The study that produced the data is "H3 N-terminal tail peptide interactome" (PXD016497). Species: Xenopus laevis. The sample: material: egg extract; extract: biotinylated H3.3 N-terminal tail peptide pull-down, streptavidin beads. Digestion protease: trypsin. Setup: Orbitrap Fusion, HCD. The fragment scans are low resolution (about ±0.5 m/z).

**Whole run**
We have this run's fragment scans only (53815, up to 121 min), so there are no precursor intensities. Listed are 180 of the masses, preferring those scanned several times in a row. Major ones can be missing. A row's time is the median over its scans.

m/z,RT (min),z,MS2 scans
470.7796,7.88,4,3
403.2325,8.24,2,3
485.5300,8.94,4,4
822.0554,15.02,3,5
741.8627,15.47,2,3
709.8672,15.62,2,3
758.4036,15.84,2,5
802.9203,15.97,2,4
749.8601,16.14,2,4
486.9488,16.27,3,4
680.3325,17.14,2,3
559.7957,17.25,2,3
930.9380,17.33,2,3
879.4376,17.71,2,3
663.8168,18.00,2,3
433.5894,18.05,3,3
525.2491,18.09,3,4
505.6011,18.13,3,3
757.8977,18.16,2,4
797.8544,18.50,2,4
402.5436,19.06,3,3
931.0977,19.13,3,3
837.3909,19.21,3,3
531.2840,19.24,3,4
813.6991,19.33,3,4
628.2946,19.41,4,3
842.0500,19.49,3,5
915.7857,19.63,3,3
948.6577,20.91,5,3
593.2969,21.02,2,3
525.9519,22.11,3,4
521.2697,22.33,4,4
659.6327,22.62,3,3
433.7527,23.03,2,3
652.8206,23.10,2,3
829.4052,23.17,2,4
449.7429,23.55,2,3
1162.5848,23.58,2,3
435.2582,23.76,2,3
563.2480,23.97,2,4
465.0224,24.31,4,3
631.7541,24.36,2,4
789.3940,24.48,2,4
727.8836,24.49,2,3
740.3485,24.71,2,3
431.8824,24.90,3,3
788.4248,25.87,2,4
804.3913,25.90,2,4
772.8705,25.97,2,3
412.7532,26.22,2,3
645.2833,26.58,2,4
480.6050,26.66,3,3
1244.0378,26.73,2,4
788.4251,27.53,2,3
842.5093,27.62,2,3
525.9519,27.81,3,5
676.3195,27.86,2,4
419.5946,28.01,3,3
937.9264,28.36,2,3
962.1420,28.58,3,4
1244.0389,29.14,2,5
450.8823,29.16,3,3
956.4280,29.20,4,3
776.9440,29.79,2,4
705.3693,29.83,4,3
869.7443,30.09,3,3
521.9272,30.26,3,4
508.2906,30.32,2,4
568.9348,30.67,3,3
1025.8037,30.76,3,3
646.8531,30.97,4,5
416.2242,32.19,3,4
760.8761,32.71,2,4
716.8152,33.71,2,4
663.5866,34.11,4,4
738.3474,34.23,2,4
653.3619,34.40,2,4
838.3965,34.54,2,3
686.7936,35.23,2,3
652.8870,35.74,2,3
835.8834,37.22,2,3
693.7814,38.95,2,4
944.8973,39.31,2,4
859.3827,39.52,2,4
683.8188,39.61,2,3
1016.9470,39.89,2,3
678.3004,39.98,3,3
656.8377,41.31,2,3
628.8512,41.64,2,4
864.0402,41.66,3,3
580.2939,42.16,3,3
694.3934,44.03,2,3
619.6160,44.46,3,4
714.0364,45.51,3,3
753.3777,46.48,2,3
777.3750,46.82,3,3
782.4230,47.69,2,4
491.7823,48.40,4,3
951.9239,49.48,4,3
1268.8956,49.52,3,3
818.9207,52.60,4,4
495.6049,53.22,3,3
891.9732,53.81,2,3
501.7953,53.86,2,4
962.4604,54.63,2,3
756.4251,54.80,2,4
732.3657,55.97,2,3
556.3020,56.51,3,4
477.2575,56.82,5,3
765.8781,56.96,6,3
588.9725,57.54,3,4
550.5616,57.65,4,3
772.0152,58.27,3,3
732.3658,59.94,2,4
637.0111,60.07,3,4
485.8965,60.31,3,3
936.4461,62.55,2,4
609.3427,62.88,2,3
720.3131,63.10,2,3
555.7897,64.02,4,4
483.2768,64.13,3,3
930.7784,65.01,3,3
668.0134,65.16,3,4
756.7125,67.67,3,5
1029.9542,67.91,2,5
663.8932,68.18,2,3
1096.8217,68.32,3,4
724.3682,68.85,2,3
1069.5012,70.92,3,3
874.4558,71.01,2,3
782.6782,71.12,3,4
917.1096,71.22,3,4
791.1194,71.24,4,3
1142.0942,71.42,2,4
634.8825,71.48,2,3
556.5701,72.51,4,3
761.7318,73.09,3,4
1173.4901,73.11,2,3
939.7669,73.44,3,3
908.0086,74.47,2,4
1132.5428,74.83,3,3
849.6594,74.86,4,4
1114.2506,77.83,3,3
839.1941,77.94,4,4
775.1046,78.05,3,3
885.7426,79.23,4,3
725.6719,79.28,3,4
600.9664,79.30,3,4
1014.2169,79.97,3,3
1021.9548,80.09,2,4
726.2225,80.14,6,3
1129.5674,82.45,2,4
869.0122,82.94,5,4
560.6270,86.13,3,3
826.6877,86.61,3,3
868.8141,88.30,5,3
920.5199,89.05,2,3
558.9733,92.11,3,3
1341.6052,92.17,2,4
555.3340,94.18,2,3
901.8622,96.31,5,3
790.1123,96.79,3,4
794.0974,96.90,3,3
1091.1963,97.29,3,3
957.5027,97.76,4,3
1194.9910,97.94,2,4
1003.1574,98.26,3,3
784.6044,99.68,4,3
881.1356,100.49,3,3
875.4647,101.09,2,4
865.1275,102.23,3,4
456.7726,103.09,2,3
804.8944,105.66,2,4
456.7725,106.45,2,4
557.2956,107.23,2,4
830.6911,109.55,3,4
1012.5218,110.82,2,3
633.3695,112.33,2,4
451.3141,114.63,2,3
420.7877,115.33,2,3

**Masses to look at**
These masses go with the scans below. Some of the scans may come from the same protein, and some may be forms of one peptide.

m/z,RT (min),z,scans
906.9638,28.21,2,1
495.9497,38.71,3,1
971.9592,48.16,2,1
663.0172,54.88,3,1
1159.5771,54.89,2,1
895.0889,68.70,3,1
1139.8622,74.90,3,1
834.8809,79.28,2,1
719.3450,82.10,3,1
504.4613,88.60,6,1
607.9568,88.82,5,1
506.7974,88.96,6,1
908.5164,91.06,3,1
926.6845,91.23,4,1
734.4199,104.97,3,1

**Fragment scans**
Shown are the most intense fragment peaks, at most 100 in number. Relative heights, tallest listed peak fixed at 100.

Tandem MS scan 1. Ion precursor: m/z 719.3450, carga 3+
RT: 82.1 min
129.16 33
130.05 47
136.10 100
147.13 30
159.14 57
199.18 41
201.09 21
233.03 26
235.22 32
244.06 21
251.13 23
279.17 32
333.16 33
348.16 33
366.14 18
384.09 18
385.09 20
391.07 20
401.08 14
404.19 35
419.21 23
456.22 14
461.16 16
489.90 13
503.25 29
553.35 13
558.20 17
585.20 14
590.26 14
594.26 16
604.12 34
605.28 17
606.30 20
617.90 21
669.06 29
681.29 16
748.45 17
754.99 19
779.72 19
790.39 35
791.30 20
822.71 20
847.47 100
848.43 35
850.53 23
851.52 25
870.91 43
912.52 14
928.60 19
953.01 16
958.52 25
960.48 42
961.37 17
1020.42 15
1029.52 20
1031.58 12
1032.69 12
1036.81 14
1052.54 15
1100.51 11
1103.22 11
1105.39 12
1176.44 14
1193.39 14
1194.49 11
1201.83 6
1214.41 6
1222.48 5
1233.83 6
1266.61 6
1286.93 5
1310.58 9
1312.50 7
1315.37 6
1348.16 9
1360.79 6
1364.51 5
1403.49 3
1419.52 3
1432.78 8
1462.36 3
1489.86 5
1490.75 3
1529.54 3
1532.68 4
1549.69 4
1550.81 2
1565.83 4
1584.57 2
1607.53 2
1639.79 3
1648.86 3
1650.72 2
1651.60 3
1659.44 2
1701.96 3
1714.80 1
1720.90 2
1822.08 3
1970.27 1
Matches: none found

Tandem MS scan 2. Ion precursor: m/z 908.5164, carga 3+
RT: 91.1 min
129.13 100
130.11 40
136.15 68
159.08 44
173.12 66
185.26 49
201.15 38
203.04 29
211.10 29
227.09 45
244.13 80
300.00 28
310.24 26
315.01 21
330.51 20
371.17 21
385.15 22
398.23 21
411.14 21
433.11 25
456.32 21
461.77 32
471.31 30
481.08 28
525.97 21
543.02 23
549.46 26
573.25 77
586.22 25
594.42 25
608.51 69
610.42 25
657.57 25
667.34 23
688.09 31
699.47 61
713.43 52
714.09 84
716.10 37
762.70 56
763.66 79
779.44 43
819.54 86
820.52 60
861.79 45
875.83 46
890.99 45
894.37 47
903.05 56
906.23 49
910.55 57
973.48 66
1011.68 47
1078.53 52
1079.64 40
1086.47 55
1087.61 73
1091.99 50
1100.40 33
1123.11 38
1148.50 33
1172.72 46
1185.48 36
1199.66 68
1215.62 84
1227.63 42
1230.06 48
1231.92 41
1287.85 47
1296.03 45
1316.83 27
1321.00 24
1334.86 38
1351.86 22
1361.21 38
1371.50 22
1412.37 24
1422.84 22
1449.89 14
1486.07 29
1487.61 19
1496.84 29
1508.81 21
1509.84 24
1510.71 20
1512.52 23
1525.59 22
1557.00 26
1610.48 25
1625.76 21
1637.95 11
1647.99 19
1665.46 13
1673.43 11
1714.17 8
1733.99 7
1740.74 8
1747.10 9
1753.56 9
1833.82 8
Matches:
1. PELAVDRVVVHPLVLLSVVDHFNR - high
Protein: 26S proteasome non-ATPase regulatory subunit 7 (psmd7.L, Q66IY6)
Fragment assignments: b2 227.09, b4 411.14, y12(3+) 471.31, y14(3+) 549.46, y4 573.25, b11(2+) 608.51, b13(2+) 713.43, b15(2+) 819.54, y8 973.48, b10 1078.53, b10 13C 1079.64, y9 1086.47, y10 1199.66, b11 1215.62, y13 1508.81, y13 13C 1509.84, b15 1637.95, b16-17 1733.99

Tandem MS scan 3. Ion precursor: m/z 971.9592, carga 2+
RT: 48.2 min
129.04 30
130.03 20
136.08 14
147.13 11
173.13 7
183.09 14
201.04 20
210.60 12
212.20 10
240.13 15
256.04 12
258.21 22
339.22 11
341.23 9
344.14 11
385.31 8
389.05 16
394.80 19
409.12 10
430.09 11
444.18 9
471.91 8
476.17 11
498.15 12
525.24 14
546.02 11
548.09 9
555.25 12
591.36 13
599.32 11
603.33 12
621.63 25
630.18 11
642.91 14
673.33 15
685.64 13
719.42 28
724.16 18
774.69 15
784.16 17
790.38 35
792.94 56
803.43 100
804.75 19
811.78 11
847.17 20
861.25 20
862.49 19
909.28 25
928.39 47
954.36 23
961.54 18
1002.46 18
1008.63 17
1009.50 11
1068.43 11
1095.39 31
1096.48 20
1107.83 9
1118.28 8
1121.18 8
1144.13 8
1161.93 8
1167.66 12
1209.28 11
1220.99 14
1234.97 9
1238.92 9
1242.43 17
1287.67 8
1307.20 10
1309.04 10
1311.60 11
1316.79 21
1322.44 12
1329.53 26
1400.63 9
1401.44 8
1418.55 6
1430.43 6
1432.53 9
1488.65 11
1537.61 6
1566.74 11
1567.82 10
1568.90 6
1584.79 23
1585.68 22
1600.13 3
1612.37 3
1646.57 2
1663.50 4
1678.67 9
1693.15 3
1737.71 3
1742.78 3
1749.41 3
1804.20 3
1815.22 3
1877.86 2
Matches:
1. VTGTPSASFSFAAGADNSQK - very high
Protein: LOW QUALITY PROTEIN: E3 SUMO-protein ligase RanBP2 (ranbp2.S, A0A8J0UNV9)
Fragment assignments: y1-18 129.04, y1 147.13, a2 173.13, b2-18 183.09, b2 201.04, b3-18 240.13, b3 258.21, b4-18 341.23, y3-18 344.14, y4 476.17, b6-18 525.24, y5 591.36, a8 673.33, y7 719.42, y8 790.38, y16(2+) 792.94, y9 861.25, y10 1008.63, y10 13C 1009.50, y11 1095.39, y11 13C 1096.48, y12 1242.43, y13-18 1311.60, y13 1329.53, y14 1400.63, y14 13C 1401.44, y16-18 1566.74, y16-18 13C 1567.82, y16 1584.79, y16 13C 1585.68, y18 1742.78

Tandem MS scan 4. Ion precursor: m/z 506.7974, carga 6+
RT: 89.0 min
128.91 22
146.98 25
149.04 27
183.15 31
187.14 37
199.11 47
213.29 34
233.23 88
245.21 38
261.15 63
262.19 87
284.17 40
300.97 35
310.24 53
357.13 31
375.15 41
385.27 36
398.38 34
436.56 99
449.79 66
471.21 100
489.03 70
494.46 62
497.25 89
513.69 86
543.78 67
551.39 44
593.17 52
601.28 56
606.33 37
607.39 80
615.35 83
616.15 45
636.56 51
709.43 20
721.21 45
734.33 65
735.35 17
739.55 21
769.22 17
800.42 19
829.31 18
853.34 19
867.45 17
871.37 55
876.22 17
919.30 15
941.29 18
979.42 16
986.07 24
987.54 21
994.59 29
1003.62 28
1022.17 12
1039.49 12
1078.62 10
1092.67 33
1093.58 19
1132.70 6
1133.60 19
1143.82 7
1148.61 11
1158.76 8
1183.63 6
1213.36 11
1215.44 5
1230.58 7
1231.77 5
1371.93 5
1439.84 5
Matches:
1. PELAVERVVVHPLVLLSVVDHFNRIGK - very high
Protein: a variant or close relative of 26S proteasome non-ATPase regulatory subunit 7 (psmd7.L, Q66IY6)
Fragment assignments: y1 146.98, a2 199.11, b7(2+) 398.38, b9(2+) 497.25, b14(3+) 513.69, b15(3+) 551.39, b11(2+) 615.35, y11(2+) 636.56, y6 734.33, y6 13C 735.35, y7-18 853.34, y7 871.37, y23(3+) 876.22, y18(2+) 1022.17, b10 1092.67, b10 13C 1093.58, b13 1439.84

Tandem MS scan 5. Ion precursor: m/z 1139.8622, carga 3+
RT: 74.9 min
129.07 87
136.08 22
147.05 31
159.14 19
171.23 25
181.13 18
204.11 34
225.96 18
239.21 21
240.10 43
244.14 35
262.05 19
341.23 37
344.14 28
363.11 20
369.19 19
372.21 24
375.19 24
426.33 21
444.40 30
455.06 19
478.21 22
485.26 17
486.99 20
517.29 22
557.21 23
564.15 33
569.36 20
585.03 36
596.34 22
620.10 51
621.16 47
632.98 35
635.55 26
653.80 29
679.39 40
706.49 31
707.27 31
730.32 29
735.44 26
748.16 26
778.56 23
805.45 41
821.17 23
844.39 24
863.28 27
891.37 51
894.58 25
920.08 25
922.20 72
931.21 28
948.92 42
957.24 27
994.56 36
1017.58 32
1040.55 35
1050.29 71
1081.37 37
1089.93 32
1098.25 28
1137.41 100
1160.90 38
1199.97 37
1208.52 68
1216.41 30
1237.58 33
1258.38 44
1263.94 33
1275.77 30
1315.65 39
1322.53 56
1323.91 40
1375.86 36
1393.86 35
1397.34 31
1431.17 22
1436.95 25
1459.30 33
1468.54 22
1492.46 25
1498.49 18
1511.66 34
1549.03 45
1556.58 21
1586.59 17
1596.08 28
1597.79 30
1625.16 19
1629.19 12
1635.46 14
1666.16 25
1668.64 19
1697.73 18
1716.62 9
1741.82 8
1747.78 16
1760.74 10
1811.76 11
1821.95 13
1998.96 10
Matches:
1. QKPFAFGNTSSTGSVFGFSFNASQSQSSEEQK picked at isotope +1 - moderate
2. QKPFAFGN[Deamidated]TSSTGSVFGFSFNASQSQSSEEQK - very low
Either deamidation, or the instrument picked a heavier isotope.
Protein: LOW QUALITY PROTEIN: E3 SUMO-protein ligase RanBP2 (ranbp2.S, A0A8J0UNV9)
Fragment assignments (best match): y1-18 or b2(2+) 129.07, y1 147.05, b2-18 239.21, y10(2+) 569.36, y5 620.10, y13(2+) 735.44, y8 922.20, b18(2+) 931.21, y9 1050.29, y10 1137.41, y11 1208.52, y24(2+) 1263.94, y12 1322.53, y14 1556.58, y16 1760.74

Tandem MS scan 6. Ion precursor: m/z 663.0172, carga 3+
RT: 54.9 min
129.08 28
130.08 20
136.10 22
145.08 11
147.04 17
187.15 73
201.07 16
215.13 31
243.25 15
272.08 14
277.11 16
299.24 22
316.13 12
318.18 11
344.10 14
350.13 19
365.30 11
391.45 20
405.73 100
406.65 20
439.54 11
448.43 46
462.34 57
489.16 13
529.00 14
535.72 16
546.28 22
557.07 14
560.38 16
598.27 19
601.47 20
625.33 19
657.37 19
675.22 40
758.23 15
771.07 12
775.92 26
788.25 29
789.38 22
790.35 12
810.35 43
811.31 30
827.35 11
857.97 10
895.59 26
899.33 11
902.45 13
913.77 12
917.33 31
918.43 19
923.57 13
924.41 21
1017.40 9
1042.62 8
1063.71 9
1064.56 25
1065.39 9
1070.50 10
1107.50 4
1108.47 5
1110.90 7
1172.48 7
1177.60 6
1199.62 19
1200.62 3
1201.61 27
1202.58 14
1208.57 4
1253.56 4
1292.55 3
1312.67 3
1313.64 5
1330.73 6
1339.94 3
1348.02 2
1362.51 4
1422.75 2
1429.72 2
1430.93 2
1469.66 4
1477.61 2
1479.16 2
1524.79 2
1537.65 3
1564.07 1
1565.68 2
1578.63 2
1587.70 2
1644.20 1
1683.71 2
Matches:
1. AHRFLGQLFEIEGNVEK - very high
Protein: LOW QUALITY PROTEIN: E3 SUMO-protein ligase RanBP2 (ranbp2.S, A0A8J0UNV9)
Fragment assignments: y1-18 129.08, y1 147.04, b3 365.30, b7(2+) 405.73, b8(2+) 462.34, y4 489.16, b9(2+) 535.72, y5 546.28, b5 625.33, y6 675.22, y7 788.25, b7 810.35, y8 917.33, y8 13C 918.43, b8 923.57, y9 1064.56, y9 13C 1065.39, b9 1070.50, y10 1177.60, b10 1199.62, b10 13C 1200.62, b11 1312.67, y12 1362.51

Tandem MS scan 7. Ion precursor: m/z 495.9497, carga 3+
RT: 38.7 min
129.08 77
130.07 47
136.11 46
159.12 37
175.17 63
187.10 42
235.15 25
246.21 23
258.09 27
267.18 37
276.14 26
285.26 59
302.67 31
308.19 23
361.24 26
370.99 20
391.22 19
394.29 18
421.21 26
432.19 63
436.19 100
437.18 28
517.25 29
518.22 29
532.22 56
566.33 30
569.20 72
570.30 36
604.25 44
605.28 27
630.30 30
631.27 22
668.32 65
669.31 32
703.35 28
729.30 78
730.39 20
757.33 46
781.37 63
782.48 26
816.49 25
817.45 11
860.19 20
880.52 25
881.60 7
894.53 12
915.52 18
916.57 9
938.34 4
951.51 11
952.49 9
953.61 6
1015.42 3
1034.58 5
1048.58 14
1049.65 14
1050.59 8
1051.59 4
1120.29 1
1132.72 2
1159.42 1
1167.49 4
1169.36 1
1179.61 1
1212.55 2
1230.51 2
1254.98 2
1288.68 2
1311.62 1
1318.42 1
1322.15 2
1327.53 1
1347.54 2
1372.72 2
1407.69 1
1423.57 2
Matches:
1. HGLQPAVLVHWAR picked at isotope +2 - very high
Protein: LOW QUALITY PROTEIN: E3 SUMO-protein ligase RanBP2 (ranbp2.S, A0A8J0UNV9)
Fragment assignments: imm. W 159.12, y1 175.17, y2 246.21, b5(2+) 267.18, y4(2+) 285.26, b6(2+) 302.67, b3 308.19, y6(2+) 391.22, y3 432.19, b4 436.19, b4 13C 437.18, y4 569.20, y4 13C 570.30, b6 604.25, y5 668.32, y5 13C 669.31, b7 703.35, y6 781.37, y6 13C 782.48, b8 816.49, b8 13C 817.45, y7 880.52, y7 13C 881.60, b9 915.52, b9 13C 916.57, y8 951.51, y8 13C 952.49, b10-18 1034.58, y9 1048.58

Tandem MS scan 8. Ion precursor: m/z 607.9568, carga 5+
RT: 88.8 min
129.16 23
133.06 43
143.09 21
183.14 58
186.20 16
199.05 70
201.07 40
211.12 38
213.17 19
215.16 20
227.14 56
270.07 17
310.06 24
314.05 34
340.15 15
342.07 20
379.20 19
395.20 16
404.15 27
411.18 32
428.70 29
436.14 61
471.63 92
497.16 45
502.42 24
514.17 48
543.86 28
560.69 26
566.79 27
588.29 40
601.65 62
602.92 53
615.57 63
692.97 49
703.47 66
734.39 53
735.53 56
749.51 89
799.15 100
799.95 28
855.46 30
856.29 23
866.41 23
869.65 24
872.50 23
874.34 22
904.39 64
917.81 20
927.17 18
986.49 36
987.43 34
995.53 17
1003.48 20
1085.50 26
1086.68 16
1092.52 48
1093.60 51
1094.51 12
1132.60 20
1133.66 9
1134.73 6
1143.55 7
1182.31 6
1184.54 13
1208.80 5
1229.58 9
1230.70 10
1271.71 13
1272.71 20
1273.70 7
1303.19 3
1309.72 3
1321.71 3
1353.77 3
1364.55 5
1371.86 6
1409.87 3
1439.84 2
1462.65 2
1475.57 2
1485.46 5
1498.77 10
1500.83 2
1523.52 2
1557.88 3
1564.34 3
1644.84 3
The same neutral mass as scan 4, in a different charge state and at about the same time. Recurring here: that scan's b9(2+), b10, b11(2+), b13 and y6.
Matches:
1. PELAVERVVVHPLVLLSVVDHFNRIGK - very high
Protein: a variant or close relative of 26S proteasome non-ATPase regulatory subunit 7 (psmd7.L, Q66IY6)
Fragment assignments: y1-18 129.16, y2-18 186.20, a2 199.05, b2 227.14, b3 340.15, b4 411.18, y7(2+) 436.14, b9(2+) 497.16, b11(2+) 615.57, y12(2+) 692.97, y6 734.39, y13(2+) 749.51, y14(2+) 799.15, y15(2+) or b23(3+) 855.46, a8 866.41, y16(2+) 904.39, b17-18(2+) 917.81, y8 986.49, y9 1085.50, y9 13C 1086.68, b10 1092.52, y10 1184.54, b11 1229.58, y11 1271.71, b12-17 1309.72, b13 1439.84

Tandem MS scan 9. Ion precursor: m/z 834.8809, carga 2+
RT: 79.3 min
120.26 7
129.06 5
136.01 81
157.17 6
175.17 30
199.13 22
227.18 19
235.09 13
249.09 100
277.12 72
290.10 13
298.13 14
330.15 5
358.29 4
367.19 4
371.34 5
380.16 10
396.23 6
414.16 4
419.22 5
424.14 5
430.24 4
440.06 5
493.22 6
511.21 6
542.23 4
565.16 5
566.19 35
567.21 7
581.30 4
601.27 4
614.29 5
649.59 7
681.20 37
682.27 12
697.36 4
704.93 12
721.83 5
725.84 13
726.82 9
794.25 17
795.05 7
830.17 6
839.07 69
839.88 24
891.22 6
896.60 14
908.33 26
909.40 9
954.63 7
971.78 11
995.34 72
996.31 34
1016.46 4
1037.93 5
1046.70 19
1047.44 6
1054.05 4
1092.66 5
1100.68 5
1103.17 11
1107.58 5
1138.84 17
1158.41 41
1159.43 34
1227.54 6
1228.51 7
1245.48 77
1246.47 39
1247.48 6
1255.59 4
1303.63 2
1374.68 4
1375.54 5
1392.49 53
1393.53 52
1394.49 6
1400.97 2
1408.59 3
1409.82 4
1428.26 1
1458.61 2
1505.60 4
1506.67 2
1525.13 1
Matches:
1. YLFSYSNIDFEDR - very high
Protein: glutathione transferase (hpgds.S, Q7SZA7)
Fragment assignments: y1 175.17, a2 249.09, b2 277.12, y2 290.10, a3 396.23, y3 419.22, b3 424.14, b4-18 493.22, b4 511.21, y4 566.19, y4 13C 567.21, y5 681.20, y5 13C 682.27, y6 794.25, y6 13C 795.05, y7-17 891.22, y7 908.33, y7 13C 909.40, y8 995.34, y8 13C 996.31, y9 1158.41, y9 13C 1159.43, y10-18 1227.54, y10-17 1228.51, y10 1245.48, y10 13C 1246.47, y11-17 1375.54, y11 1392.49, y11 13C 1393.53, y12 1505.60, y12 13C 1506.67

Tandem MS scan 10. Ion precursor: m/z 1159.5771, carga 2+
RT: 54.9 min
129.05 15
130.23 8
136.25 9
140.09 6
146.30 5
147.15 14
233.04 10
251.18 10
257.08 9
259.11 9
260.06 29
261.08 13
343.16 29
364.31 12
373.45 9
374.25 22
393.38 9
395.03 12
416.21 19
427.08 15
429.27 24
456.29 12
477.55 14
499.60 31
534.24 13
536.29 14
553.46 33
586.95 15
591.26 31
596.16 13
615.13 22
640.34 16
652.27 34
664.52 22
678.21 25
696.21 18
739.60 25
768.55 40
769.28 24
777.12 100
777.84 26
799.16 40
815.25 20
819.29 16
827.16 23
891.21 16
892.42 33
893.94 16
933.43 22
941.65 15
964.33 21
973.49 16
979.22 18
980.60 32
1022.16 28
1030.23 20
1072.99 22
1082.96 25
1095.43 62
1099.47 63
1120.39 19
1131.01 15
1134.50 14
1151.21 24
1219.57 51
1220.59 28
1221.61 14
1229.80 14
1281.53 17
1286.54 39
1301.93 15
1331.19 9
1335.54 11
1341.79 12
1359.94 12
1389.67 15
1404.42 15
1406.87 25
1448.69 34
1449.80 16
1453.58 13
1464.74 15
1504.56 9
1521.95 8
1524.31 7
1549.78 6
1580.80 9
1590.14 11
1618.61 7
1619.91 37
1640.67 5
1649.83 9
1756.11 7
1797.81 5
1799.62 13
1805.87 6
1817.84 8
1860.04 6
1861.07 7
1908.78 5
Matches:
1. KAEEIENDGLPAEEQEYLLK - very high
Protein: LOW QUALITY PROTEIN: E3 SUMO-protein ligase RanBP2 (ranbp2.S, A0A8J0UNV9)
Fragment assignments: y1-18 129.05, imm. Y 136.25, y1 147.15, y2 260.06, y3 373.45, y4 536.29, y19(2+) 1095.43, b10 1099.47, y10 1219.57, y10 13C 1220.59, y12 1389.67, y13 1504.56, y14 1618.61, y16 1861.07

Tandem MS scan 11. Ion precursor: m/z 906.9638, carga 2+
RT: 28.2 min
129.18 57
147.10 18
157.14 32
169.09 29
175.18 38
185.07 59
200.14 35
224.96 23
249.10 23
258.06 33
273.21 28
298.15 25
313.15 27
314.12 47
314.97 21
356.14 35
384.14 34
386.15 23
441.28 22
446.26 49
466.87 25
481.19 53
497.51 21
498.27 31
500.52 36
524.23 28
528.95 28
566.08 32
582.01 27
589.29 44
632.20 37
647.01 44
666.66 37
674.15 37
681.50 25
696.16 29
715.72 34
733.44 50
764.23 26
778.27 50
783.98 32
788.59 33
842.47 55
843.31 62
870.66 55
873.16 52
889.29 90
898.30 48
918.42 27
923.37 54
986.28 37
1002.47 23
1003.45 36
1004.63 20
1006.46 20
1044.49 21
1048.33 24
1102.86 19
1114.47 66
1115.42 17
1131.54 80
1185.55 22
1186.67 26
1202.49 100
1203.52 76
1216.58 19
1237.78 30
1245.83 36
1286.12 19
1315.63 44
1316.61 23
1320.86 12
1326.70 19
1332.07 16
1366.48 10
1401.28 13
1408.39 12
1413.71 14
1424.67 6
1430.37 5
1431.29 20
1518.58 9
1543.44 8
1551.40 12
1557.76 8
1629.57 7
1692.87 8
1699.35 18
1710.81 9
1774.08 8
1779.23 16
Matches:
1. IAAQNLAQNTNIDNGQK - very high
Protein: Mediator of RNA polymerase II transcription subunit 29 (med29, Q66KX4)
Fragment assignments: y1 147.10, a2 157.14, b2 185.07, y3-18 314.12, b4 384.14, y4 446.26, b5-17 481.19, b5 498.27, y8 889.29, parent-18(2+) 898.30, y9 1003.45, y9 13C 1004.63, y10 1131.54, y11-17 1185.55, y11 1202.49, y11 13C 1203.52, y12 1315.63, y12 13C 1316.61, y14 1557.76

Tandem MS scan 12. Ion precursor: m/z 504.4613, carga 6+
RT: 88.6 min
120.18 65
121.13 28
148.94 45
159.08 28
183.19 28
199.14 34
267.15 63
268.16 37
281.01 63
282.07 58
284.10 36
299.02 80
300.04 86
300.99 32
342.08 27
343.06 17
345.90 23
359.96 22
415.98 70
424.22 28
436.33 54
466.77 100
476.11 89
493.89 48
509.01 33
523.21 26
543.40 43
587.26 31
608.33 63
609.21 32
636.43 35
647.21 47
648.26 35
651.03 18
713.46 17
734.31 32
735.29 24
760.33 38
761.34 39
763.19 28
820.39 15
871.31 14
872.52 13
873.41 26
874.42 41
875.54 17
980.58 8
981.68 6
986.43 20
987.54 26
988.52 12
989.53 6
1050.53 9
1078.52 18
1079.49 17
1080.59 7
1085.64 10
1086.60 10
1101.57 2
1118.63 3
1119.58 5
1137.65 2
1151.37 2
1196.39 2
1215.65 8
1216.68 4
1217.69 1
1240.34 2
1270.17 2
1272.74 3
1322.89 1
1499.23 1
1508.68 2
Against scan 2, the neutral mass is about 298.20 Da heavier. The peaks in common include scan 2's b10, b11, b11(2+) and b13(2+).
Matches:
1. PELAVDRVVVHPLVLLSVVDHFNRIGK - high
Protein: 26S proteasome non-ATPase regulatory subunit 7 (psmd7.L, Q66IY6)
Fragment assignments: imm. F 120.18, y3(2+) 159.08, a2 199.14, y7(2+) 436.33, b13(3+) 476.11, y8(2+) 493.89, b14(3+) 509.01, y9(2+) 543.40, y5 587.26, b11(2+) 608.33, y11(2+) 636.43, b13(2+) 713.46, y6 734.31, b14(2+) 763.19, y7 or y23(3+) 871.31, y8 986.43, a10 1050.53, b10 1078.52, y9 1085.64, b11 1215.65, b11 13C 1216.68

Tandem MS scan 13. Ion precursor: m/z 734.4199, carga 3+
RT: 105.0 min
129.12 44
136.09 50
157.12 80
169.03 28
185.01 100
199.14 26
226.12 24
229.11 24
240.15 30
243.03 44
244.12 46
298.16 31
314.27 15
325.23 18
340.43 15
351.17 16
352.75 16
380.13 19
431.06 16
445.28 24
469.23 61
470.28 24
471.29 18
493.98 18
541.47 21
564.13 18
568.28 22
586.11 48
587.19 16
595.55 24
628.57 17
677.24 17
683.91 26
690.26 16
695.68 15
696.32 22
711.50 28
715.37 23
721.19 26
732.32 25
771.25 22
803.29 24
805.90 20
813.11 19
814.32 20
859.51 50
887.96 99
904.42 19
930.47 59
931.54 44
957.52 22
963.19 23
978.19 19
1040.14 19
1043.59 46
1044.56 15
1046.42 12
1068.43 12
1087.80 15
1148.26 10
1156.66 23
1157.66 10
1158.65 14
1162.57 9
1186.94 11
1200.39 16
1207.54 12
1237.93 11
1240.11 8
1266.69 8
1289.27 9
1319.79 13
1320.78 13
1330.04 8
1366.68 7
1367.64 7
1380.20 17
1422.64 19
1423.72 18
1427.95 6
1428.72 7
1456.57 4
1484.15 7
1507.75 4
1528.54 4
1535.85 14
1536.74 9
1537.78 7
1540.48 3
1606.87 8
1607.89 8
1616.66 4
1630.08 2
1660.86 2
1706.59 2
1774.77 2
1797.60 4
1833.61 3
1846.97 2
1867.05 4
Matches:
1. ALIEPAALCYLLAYQVPKPK - very high
Protein: LOW QUALITY PROTEIN: E3 SUMO-protein ligase RanBP2 (ranbp2.S, A0A8J0UNV9)
Fragment assignments: y1-18 129.12, imm. Y 136.09, a2 157.12, b2 185.01, y2-18 226.12, y2 244.12, b3 298.16, y4 469.23, y4 13C 470.28, y5 568.28, y6 696.32, y7 859.51, y16(2+) 887.96, y8 930.47, y8 13C 931.54, y9 1043.59, y9 13C 1044.56, y10 1156.66, y10 13C 1157.66, b11 1158.65, y11 1319.79, y11 13C 1320.78, y12 1422.64, y12 13C 1423.72, y13 1535.85, y13 13C 1536.74, y14 1606.87, y14 13C 1607.89, y15-17 1660.86, y16 1774.77

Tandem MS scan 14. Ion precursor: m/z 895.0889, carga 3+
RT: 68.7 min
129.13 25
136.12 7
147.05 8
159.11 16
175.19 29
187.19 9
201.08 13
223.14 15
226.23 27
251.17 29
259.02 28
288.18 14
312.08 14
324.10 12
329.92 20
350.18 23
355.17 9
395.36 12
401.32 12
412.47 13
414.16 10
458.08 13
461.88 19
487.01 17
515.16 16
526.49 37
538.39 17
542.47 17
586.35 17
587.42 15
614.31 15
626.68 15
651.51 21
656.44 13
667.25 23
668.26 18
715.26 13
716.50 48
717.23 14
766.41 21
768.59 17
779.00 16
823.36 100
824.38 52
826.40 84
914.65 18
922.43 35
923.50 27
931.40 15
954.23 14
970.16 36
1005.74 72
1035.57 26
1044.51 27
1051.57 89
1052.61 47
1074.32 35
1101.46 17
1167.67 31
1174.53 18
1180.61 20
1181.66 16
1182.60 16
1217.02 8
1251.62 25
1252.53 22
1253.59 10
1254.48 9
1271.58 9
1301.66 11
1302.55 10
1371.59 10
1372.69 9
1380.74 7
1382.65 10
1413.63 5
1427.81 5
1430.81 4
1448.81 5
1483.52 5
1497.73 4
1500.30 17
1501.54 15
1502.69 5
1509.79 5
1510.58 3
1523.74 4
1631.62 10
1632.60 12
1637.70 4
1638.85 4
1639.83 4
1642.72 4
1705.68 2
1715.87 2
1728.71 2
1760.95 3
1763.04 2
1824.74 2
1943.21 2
Matches: unassigned

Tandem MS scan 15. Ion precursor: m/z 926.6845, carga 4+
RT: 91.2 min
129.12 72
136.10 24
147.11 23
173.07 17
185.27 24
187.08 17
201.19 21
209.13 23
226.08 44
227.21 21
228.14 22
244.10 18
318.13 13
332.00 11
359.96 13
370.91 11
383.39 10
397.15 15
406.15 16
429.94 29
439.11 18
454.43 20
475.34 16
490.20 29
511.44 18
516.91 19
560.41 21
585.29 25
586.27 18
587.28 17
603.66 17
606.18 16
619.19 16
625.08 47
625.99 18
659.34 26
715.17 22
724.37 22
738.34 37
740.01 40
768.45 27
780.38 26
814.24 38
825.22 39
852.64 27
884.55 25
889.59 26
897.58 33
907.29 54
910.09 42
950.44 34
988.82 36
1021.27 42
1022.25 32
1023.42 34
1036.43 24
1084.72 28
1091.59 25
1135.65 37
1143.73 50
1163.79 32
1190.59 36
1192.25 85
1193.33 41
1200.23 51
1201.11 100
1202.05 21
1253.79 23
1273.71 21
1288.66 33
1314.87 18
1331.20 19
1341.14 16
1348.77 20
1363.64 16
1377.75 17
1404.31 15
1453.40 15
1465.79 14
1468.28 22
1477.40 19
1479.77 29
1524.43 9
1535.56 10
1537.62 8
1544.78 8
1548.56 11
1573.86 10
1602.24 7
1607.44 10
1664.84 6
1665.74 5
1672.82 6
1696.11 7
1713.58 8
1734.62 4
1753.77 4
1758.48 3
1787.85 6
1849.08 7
Matches:
1. NKPGYVSDESDIDDEDFETAVKNLNGILYAEDK - very high
Protein: LOW QUALITY PROTEIN: E3 SUMO-protein ligase RanBP2 (ranbp2.S, A0A8J0UNV9)
Fragment assignments: imm. Y 136.10, y1 147.11, b4 397.15, y5 625.08, y5 13C 625.99, b6 659.34, y6 738.34, b14(2+) 768.45, y16(2+) 889.59, y19(2+) 1084.72, y10 1135.65, b21(2+) 1163.79, b11 1192.25, b11 13C 1193.33, y21(2+) 1200.23, y12 1377.75, y26(2+) 1479.77, b14 1535.56

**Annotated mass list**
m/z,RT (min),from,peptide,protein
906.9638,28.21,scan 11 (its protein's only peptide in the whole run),IAAQNLAQNTNIDNGQK,med29 (rests on one peptide)
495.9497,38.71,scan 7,HGLQPAVLVHWAR picked at isotope +2,ranbp2.S
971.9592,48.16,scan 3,VTGTPSASFSFAAGADNSQK,ranbp2.S
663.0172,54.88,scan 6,AHRFLGQLFEIEGNVEK,ranbp2.S
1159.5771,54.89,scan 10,KAEEIENDGLPAEEQEYLLK,ranbp2.S
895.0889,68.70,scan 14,unlabelled,-
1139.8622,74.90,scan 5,QKPFAFGNTSSTGSVFGFSFNASQSQSSEEQK picked at isotope +1 (uncertain),ranbp2.S
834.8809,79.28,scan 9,YLFSYSNIDFEDR,hpgds.S
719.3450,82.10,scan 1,unlabelled,-
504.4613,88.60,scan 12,PELAVDRVVVHPLVLLSVVDHFNRIGK,psmd7.L
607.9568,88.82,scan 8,PELAVERVVVHPLVLLSVVDHFNRIGK,a variant or close relative of psmd7.L
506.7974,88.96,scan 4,PELAVERVVVHPLVLLSVVDHFNRIGK,a variant or close relative of psmd7.L
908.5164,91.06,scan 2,PELAVDRVVVHPLVLLSVVDHFNR,psmd7.L
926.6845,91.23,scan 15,NKPGYVSDESDIDDEDFETAVKNLNGILYAEDK,ranbp2.S
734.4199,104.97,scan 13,ALIEPAALCYLLAYQVPKPK,ranbp2.S

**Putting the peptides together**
- Scans 2, 4, 8 and 12: 3 peptides of 26S proteasome non-ATPase regulatory subunit 7 (psmd7.L, Q66IY6) or of its close relatives.
- Scans 3, 5, 6, 7, 10, 13 and 15: 7 peptides of LOW QUALITY PROTEIN: E3 SUMO-protein ligase RanBP2 (ranbp2.S, A0A8J0UNV9). These scans cover residues 62-78, 310-329, 567-579, 689-708, 1510-1529, 2345-2376 and 2469-2501 of its 2847 residues.